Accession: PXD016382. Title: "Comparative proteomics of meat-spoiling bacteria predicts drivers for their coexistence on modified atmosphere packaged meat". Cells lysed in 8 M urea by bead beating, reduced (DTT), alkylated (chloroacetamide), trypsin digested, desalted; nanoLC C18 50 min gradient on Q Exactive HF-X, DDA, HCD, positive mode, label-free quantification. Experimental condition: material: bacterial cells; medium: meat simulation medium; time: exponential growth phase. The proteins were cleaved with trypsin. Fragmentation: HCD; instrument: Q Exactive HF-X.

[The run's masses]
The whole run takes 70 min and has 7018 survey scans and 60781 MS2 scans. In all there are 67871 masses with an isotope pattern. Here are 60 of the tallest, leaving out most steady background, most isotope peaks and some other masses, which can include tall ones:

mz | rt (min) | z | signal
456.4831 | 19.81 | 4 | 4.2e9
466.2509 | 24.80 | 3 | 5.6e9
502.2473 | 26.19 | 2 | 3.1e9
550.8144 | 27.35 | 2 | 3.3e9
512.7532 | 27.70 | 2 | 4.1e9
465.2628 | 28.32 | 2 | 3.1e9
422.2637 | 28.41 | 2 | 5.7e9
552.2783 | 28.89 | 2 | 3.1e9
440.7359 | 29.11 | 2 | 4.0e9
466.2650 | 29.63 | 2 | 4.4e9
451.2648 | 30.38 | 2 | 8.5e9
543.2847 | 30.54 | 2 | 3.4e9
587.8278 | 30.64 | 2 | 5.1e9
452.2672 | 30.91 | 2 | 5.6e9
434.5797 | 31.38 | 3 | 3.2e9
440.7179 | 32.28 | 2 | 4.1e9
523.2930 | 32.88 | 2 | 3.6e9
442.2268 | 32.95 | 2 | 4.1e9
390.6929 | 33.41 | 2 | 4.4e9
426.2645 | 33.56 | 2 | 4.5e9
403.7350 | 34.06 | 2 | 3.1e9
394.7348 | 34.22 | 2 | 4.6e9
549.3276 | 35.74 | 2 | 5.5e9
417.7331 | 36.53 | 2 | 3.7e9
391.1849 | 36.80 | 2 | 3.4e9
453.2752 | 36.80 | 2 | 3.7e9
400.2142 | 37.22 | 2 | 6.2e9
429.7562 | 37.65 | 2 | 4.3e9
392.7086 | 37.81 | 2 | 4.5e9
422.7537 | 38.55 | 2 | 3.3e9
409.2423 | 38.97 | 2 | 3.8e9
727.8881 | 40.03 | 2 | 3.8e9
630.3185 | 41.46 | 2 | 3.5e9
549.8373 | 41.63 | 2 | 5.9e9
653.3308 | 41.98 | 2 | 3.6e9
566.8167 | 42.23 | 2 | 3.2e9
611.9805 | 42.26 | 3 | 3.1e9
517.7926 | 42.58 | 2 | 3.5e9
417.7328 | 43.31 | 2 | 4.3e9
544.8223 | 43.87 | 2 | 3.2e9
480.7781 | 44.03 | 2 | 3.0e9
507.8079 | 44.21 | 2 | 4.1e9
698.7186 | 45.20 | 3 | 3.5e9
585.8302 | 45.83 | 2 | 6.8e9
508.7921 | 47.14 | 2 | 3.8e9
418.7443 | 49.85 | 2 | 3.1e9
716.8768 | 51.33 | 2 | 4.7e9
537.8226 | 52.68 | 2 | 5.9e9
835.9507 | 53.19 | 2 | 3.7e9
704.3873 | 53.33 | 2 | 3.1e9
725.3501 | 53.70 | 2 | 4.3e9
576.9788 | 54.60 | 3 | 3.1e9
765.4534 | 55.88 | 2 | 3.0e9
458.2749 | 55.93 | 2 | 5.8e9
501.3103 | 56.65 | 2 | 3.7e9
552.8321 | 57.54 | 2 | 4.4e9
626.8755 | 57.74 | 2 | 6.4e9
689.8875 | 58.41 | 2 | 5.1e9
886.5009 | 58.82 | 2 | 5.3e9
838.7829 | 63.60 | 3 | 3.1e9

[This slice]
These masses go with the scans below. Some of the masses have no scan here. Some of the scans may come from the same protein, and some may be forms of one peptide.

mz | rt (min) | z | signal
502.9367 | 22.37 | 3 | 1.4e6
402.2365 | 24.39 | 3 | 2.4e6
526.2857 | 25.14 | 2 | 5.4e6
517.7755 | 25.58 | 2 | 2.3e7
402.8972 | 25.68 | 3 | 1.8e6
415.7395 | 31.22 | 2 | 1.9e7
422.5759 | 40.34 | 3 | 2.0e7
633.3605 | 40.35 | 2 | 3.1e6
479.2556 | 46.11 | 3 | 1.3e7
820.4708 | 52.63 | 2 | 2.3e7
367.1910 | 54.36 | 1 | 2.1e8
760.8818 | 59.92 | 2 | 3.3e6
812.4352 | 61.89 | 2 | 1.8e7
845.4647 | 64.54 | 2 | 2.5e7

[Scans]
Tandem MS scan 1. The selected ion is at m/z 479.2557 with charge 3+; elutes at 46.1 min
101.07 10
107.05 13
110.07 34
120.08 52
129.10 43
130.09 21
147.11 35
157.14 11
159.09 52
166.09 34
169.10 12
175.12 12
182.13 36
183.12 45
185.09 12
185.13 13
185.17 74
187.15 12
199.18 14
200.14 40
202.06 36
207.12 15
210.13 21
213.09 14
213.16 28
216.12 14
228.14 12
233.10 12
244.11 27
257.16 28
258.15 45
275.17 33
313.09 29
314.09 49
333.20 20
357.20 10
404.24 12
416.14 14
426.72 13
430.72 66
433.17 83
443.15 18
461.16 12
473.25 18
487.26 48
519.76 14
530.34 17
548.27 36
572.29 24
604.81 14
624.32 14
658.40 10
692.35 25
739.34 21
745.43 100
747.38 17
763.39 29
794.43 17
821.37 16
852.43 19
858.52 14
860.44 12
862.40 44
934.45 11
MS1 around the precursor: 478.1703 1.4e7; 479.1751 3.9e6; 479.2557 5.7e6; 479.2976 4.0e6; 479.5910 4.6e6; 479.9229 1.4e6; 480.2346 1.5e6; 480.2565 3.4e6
Assignment: QVLGWLDHPDQK
Match confidence: 99%
From: tetrahydrofolate synthase (KIJ07_06420, A0ABS7V4N6)
Fragment ions:
147.11 → y1
275.17 → y2
487.26 → y4
624.32 → y5
739.34 → y6
852.43 → y7
426.72 → y7²⁺
519.76 → y8²⁺
548.27 → y9²⁺
604.81 → y10²⁺
228.14 → b2
129.10 → y1-H2O
130.09 → y1-NH3
257.16 → y2-H2O
258.15 → y2-NH3
210.13 → b2-H2O
794.43 → b7-H2O
572.29 → b10-H2O²⁺
101.07 → a1
200.14 → a2
473.25 → parent-H2O³⁺
357.20 → LGW internal
110.07 → Imm-H
159.09 → Imm-W
Another precursor seems to contribute: VLSQLELR, 2+, precursor 479.30. Ions: y1 175.12, b2 213.16, y4 530.34, y5 658.40, y6 745.43, y7 858.52

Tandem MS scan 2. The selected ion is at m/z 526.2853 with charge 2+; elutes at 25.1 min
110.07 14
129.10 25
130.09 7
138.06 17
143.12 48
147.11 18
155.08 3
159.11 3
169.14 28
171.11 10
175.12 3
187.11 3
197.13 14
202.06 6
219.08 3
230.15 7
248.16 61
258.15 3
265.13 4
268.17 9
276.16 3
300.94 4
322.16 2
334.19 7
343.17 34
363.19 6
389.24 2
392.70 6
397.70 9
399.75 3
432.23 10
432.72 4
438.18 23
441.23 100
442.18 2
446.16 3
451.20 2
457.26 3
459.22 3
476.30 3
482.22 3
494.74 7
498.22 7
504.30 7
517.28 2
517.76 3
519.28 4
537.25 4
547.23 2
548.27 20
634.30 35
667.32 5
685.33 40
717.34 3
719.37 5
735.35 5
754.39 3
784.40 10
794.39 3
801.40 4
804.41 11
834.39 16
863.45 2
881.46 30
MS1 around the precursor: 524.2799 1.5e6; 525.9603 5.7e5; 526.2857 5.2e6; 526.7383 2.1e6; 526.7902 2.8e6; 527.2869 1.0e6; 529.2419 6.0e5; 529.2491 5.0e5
Assignment: GLPVHGQN[Deamidated]TK
Match confidence: 99%
From: Small ribosomal subunit protein uS13 (rpsM, A0AB35FZL1)
Fragment ions:
147.11 → y1
248.16 → y2
363.19 → y3
548.27 → y5
685.33 → y6
343.17 → y6²⁺
784.40 → y7
392.70 → y7²⁺
881.46 → y8
441.23 → y8²⁺
171.11 → b2
268.17 → b3
504.30 → b5
804.41 → b8
129.10 → y1-H2O
130.09 → y1-NH3
230.15 → y2-H2O
667.32 → y6-H2O
863.45 → y8-H2O
432.23 → y8-H2O²⁺
143.12 → a2
476.30 → a5
517.28 → parent-H2O²⁺
169.14 → PV-CO internal
197.13 → PV internal
334.19 → PVH internal
438.18 → HGQN[Deamidated] internal
519.28 → PVHGQ internal
634.30 → PVHGQN[Deamidated] internal
110.07 → Imm-H

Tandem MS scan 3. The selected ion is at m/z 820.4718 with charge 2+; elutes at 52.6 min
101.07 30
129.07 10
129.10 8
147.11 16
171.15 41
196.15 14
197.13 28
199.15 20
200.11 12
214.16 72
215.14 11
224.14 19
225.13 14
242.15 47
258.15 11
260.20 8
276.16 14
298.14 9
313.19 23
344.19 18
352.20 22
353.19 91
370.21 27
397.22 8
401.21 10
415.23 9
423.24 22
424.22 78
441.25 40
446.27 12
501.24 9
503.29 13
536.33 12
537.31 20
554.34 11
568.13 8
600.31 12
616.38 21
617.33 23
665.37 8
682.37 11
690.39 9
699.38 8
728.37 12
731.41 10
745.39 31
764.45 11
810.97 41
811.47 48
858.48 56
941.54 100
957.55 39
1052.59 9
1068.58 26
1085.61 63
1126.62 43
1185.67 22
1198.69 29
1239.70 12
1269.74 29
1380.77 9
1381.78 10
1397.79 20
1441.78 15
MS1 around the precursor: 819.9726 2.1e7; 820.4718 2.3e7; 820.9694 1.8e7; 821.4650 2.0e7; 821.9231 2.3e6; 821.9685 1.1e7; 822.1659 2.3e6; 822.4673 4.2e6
Assignment: QIQAIQVIQNNIEK as its M+1 isotope
Match confidence: 99%
From: 16S rRNA (Guanine(966)-N(2))-methyltransferase RsmD (rsmD, A0AB35G0E1)
Fragment ions:
147.11 → y1
276.16 → y2
503.29 → y4
617.33 → y5
745.39 → y6
858.48 → y7
957.55 → y8
1085.61 → y9
1198.69 → y10
1269.74 → y11
1397.79 → y12
242.15 → b2
370.21 → b3
441.25 → b4
554.34 → b5
129.10 → y1-H2O
258.15 → y2-H2O
600.31 → y5-NH3
728.37 → y6-NH3
1068.58 → y9-NH3
1380.77 → y12-NH3
690.39 → y12-H2O²⁺
224.14 → b2-H2O
225.13 → b2-NH3
352.20 → b3-H2O
353.19 → b3-NH3
423.24 → b4-H2O
424.22 → b4-NH3
536.33 → b5-H2O
537.31 → b5-NH3
665.37 → b6-NH3
764.45 → b7-NH3
101.07 → a1
214.16 → a2
810.97 → parent-H2O²⁺
811.47 → parent-NH3²⁺
200.11 → QA internal
313.19 → IQA internal
1381.78 → y12-NH3 iso1

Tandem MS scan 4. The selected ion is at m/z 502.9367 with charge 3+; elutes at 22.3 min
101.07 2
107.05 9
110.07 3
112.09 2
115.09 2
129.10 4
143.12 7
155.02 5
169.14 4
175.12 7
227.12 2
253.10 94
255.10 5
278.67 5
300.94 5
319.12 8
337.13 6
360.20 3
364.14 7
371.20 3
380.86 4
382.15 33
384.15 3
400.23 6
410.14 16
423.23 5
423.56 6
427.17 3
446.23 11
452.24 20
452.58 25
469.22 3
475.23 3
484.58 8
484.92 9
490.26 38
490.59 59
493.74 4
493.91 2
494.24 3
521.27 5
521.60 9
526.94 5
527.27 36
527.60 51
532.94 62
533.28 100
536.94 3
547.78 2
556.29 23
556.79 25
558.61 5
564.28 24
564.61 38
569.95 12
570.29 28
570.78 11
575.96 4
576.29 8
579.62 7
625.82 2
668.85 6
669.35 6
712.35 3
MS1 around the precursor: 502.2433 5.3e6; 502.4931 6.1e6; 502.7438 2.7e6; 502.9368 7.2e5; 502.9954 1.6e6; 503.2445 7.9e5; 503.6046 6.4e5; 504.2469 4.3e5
Assignment: GLPVHGQNTKN[Deamidated]NAR
Match confidence: 30%
From: Small ribosomal subunit protein uS13 (rpsM, A0AB35FZL1), if the peptide is right
Fragment ions:
175.12 → y1
360.20 → y3
475.23 → y4
570.78 → y10²⁺
668.85 → y12²⁺
446.23 → y12³⁺
493.74 → y9-NH3²⁺
143.12 → a2
101.07 → Imm-Q
110.07 → Imm-H
112.09 → Imm-R-NH3
669.35 → y12²⁺ iso1

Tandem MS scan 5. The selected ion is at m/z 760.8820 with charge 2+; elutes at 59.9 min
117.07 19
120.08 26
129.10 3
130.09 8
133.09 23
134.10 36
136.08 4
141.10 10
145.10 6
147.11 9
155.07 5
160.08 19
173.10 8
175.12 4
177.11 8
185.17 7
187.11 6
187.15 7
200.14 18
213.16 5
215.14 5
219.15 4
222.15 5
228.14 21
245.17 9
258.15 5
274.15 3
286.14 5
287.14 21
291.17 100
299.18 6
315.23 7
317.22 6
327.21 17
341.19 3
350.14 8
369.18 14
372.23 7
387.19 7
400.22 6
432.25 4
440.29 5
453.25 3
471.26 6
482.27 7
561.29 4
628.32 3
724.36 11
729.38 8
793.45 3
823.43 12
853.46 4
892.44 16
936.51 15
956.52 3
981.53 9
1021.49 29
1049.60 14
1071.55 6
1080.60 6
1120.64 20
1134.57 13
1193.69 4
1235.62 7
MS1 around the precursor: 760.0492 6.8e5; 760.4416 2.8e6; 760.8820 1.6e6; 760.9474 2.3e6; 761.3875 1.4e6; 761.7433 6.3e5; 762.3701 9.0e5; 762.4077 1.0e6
Assignment: SDFVDYYEQLIK as its M+1 isotope
Match confidence: 80%
From: tetrahydrofolate synthase (KIJ07_06420, A0ABS7V4N6), if the peptide is right
Fragment ions:
147.11 → y1
793.45 → y6
956.52 → y7
1071.55 → y8
350.14 → b3
129.10 → y1-H2O
130.09 → y1-NH3
120.08 → Imm-F
136.08 → Imm-Y

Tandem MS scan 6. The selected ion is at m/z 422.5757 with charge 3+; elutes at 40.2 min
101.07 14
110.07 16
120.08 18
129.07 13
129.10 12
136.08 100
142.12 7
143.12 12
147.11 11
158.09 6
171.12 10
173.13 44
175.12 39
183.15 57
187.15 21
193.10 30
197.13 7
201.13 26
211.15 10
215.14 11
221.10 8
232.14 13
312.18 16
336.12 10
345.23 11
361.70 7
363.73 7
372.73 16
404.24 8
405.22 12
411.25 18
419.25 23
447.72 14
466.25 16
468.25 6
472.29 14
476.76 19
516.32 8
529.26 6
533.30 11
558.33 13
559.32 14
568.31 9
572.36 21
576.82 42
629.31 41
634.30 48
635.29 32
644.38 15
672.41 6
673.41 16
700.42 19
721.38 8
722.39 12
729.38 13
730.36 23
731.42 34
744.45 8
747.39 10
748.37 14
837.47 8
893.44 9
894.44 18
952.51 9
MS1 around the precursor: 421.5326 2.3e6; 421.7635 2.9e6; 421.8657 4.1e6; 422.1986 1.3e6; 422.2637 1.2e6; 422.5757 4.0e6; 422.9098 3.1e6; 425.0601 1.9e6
Assignment: ISIDHQNLIGR
Match confidence: 99%
From: tetrahydrofolate synthase (KIJ07_06420, A0ABS7V4N6)
Fragment ions:
175.12 → y1
232.14 → y2
345.23 → y3
572.36 → y5
700.42 → y6
419.25 → y7²⁺
952.51 → y8
476.76 → y8²⁺
533.30 → y9²⁺
576.82 → y10²⁺
201.13 → b2
158.09 → y1-NH3
468.25 → y8-NH3²⁺
568.31 → y10-NH3²⁺
173.13 → a2
101.07 → Imm-Q
110.07 → Imm-H

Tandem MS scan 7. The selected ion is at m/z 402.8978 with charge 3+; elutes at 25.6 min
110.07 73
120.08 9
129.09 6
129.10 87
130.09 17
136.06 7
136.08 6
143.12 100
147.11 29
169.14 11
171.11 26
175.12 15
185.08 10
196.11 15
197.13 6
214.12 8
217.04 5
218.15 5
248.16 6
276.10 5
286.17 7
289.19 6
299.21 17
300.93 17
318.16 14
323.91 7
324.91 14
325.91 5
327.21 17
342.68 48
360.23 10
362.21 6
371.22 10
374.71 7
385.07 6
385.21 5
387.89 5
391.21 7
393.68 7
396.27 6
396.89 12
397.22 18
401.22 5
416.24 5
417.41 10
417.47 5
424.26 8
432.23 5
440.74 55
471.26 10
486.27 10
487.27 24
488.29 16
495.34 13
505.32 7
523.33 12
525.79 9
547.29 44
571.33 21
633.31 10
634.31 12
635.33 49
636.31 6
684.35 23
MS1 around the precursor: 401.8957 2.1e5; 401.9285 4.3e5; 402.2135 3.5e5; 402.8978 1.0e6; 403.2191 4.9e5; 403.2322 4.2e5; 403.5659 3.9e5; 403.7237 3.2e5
Assignment: [Formyl]-KGLPVHGQNTK
Match confidence: 80%
Runners-up: K[Formyl]GLPVHGQNTK (confidence 5%)
Too few site-determining ions to place the modification firmly.
From: Small ribosomal subunit protein uS13 (rpsM, A0AB35FZL1)
Fragment ions, taking the likeliest candidate:
147.11 → y1
248.16 → y2
362.21 → y3
547.29 → y5
684.35 → y6
342.68 → y6²⁺
440.74 → y8²⁺
525.79 → y10²⁺
214.12 → b2
327.21 → b3
424.26 → b4
523.33 → b5
130.09 → y1-NH3
196.11 → b2-H2O
505.32 → b5-H2O
471.26 → b9-H2O²⁺
129.10 → a1
299.21 → a3
396.27 → a4
495.34 → a5
396.89 → parent-H2O³⁺
397.22 → parent-NH3³⁺
143.12 → GL-CO internal
169.14 → PV-CO internal
171.11 → GL internal
197.13 → PV internal
391.21 → PVHG internal
110.07 → Imm-H

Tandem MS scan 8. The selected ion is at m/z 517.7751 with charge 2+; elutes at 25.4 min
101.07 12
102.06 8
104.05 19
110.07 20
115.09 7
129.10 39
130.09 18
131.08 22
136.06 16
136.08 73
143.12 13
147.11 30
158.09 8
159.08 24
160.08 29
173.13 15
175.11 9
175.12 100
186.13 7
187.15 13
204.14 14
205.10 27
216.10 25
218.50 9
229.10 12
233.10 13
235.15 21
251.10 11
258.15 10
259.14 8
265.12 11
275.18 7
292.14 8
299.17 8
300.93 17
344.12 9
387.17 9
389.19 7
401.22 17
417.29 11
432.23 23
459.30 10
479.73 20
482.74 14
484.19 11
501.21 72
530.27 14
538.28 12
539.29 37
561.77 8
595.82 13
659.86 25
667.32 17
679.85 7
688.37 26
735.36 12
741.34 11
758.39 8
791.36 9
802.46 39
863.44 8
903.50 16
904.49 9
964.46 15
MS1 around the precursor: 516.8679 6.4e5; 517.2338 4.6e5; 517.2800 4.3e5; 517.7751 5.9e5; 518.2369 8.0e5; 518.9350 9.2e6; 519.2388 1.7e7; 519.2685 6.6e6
Assignment: MTSQQALQK
Match confidence: 75%
From: 16S rRNA (Guanine(966)-N(2))-methyltransferase RsmD (rsmD, A0AB35G0E1), if the peptide is right
Fragment ions:
147.11 → y1
275.18 → y2
459.30 → y4
802.46 → y7
903.50 → y8
233.10 → b2
129.10 → y1-H2O
130.09 → y1-NH3
258.15 → y2-NH3
205.10 → a2
292.14 → a3
101.07 → Imm-Q
104.05 → Imm-M

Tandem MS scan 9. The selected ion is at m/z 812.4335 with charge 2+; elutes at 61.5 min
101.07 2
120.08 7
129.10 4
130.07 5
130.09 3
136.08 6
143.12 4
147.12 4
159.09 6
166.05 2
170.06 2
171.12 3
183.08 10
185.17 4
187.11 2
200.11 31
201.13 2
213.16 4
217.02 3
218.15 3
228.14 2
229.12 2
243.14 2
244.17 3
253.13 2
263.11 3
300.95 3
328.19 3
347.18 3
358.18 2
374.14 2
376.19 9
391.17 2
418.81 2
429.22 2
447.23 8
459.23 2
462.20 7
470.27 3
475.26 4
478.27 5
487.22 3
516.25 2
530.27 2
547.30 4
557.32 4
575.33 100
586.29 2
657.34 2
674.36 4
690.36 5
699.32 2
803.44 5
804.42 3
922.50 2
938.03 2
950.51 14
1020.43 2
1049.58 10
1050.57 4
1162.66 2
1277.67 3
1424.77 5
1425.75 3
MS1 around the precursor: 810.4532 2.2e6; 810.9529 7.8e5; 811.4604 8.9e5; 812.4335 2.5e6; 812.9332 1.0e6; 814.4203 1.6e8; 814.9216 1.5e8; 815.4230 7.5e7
Assignment: AQFDLVFLDPPYAK
Match confidence: 99%
From: 16S rRNA (Guanine(966)-N(2))-methyltransferase RsmD (rsmD, A0AB35G0E1)
Fragment ions:
147.12 → y1
218.15 → y2
478.27 → y4
575.33 → y5
690.36 → y6
803.44 → y7
950.51 → y8
1049.58 → y9
1162.66 → y10
1424.77 → y12
200.11 → b2
347.18 → b3
462.20 → b4
674.36 → b6
129.10 → y1-H2O
130.09 → y1-NH3
201.13 → y2-NH3
183.08 → b2-NH3
185.17 → LV-CO internal
213.16 → LV internal
229.12 → DL internal
263.11 → FD internal
328.19 → DLV internal
358.18 → PPY internal
376.19 → FDL internal
391.17 → QFD internal
429.22 → PPYA internal
475.26 → FDLV internal
101.07 → Imm-Q
120.08 → Imm-F
136.08 → Imm-Y

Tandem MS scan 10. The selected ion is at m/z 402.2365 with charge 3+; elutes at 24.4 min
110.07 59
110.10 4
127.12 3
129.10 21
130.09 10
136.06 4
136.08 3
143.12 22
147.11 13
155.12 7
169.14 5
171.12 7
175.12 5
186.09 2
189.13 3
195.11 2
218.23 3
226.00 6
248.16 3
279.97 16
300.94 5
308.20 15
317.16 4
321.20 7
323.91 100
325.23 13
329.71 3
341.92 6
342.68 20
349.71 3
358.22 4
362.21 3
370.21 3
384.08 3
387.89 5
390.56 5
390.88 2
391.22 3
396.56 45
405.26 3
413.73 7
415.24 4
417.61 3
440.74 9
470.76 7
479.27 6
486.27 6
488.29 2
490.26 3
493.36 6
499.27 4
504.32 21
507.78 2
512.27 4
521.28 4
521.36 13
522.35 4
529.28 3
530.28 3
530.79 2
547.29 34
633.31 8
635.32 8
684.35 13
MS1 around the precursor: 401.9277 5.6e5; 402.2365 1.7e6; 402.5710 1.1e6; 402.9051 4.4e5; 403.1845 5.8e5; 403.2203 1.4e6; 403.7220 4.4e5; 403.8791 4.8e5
Assignment: [Delta:H(2)C(2)]-KGLPVHGQNTK
Match confidence: 90%
From: Small ribosomal subunit protein uS13 (rpsM, A0AB35FZL1)
Fragment ions:
147.11 → y1
248.16 → y2
362.21 → y3
490.26 → y4
547.29 → y5
684.35 → y6
342.68 → y6²⁺
440.74 → y8²⁺
155.12 → b1
325.23 → b3
521.36 → b5
329.71 → b6²⁺
358.22 → b7²⁺
479.27 → b9²⁺
129.10 → y1-H2O
130.09 → y1-NH3
529.28 → y5-H2O
488.29 → y9-H2O²⁺
195.11 → b2-NH3
308.20 → b3-NH3
405.26 → b4-NH3
504.32 → b5-NH3
321.20 → b6-NH3²⁺
349.71 → b7-NH3²⁺
413.73 → b8-NH3²⁺
470.76 → b9-NH3²⁺
521.28 → b10-NH3²⁺
127.12 → a1
493.36 → a5
396.56 → parent-NH3³⁺
143.12 → GL-CO internal
171.12 → GL internal
186.09 → GQ internal
110.07 → Imm-H

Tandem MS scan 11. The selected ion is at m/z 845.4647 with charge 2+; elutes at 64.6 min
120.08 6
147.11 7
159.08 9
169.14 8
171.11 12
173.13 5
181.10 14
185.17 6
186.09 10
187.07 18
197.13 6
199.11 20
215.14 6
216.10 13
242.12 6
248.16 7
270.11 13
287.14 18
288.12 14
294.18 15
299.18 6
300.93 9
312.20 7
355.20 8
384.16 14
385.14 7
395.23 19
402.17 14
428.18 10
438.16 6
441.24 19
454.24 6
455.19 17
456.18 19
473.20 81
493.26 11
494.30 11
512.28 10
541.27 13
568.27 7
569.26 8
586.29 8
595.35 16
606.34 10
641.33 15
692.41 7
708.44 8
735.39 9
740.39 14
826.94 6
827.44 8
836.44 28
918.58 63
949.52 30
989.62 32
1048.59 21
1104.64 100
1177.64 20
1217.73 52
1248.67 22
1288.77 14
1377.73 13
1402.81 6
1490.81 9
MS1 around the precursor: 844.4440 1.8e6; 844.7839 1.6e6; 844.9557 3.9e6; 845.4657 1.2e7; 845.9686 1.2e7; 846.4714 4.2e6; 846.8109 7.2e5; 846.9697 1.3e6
Assignment: DATNAIDAPLLTVFTK
Match confidence: 99%
From: tetrahydrofolate synthase (KIJ07_06420, A0ABS7V4N6)
Fragment ions:
147.11 → y1
248.16 → y2
395.23 → y3
494.30 → y4
595.35 → y5
708.44 → y6
918.58 → y8
989.62 → y9
1104.64 → y10
1217.73 → y11
1288.77 → y12
1402.81 → y13
187.07 → b2
288.12 → b3
402.17 → b4
473.20 → b5
586.29 → b6
270.11 → b3-H2O
384.16 → b4-H2O
385.14 → b4-NH3
455.19 → b5-H2O
456.18 → b5-NH3
569.26 → b6-NH3
159.08 → a2
186.09 → NA internal
197.13 → LT-H2O internal
215.14 → LT internal
216.10 → TN internal
287.14 → ATN internal
299.18 → NAI internal
120.08 → Imm-F

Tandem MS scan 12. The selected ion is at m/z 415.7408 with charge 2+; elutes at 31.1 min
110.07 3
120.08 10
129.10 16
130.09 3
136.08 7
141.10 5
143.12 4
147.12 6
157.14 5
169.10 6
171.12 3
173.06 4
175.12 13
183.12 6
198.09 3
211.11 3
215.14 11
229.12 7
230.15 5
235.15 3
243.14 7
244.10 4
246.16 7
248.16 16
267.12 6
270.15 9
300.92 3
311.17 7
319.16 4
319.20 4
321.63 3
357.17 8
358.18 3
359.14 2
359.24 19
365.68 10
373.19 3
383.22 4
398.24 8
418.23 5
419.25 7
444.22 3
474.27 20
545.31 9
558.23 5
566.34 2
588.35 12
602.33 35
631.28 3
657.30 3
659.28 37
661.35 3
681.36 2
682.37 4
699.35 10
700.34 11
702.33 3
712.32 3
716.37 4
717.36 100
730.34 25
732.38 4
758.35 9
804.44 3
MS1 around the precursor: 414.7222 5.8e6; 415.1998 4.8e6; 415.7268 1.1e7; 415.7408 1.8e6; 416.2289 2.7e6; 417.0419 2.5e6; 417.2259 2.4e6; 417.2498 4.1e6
Assignment: LNGADIAR as its M+1 isotope
Match confidence: 90%
From: Small ribosomal subunit protein uS3 (rpsC, A0AB35G0I9)
Fragment ions:
175.12 → y1
246.16 → y2
359.24 → y3
474.27 → y4
545.31 → y5
602.33 → y6
716.37 → y7
699.35 → y7-NH3
211.11 → b2-NH3
244.10 → GAD internal

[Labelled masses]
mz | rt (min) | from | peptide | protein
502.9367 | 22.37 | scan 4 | GLPVHGQNTKN[Deamidated]NAR (only a guess) | rpsM, if the peptide is right
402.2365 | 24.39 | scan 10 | [Delta:H(2)C(2)]-KGLPVHGQNTK | rpsM
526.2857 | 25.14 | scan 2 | GLPVHGQN[Deamidated]TK | rpsM
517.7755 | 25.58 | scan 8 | MTSQQALQK (uncertain) | rsmD, if the peptide is right
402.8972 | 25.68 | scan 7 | [Formyl]-KGLPVHGQNTK (site uncertain) | rpsM
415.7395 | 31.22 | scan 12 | LNGADIAR as its M+1 isotope | rpsC
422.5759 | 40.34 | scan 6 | ISIDHQNLIGR | tetrahydrofolate synthase (A0ABS7V4N6)
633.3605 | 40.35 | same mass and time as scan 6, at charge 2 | ISIDHQNLIGR | tetrahydrofolate synthase (A0ABS7V4N6)
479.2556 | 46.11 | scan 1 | QVLGWLDHPDQK | tetrahydrofolate synthase (A0ABS7V4N6)
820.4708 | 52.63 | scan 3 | QIQAIQVIQNNIEK as its M+1 isotope | rsmD
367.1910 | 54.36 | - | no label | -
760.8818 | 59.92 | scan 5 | SDFVDYYEQLIK as its M+1 isotope (uncertain) | tetrahydrofolate synthase (A0ABS7V4N6), if the peptide is right
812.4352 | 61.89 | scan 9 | AQFDLVFLDPPYAK | rsmD
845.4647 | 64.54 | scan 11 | DATNAIDAPLLTVFTK | tetrahydrofolate synthase (A0ABS7V4N6)

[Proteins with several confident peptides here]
- Scans 1, 6 and 11: 3 peptides of tetrahydrofolate synthase (KIJ07_06420, A0ABS7V4N6). These scans cover residues 40-51 and 162-188 of its 442 residues. Scan 5 may belong here too.
- Scans 2, 7 and 10: 2 peptides of Small ribosomal subunit protein uS13 (rpsM, A0AB35FZL1). These scans cover residues 95-105 of its 123 residues. Scan 4 may belong here too.
- Scans 3 and 9: 2 peptides of 16S rRNA (Guanine(966)-N(2))-methyltransferase RsmD (rsmD, A0AB35G0E1). These scans cover residues 73-86 and 112-125 of its 185 residues. Scan 8 may belong here too.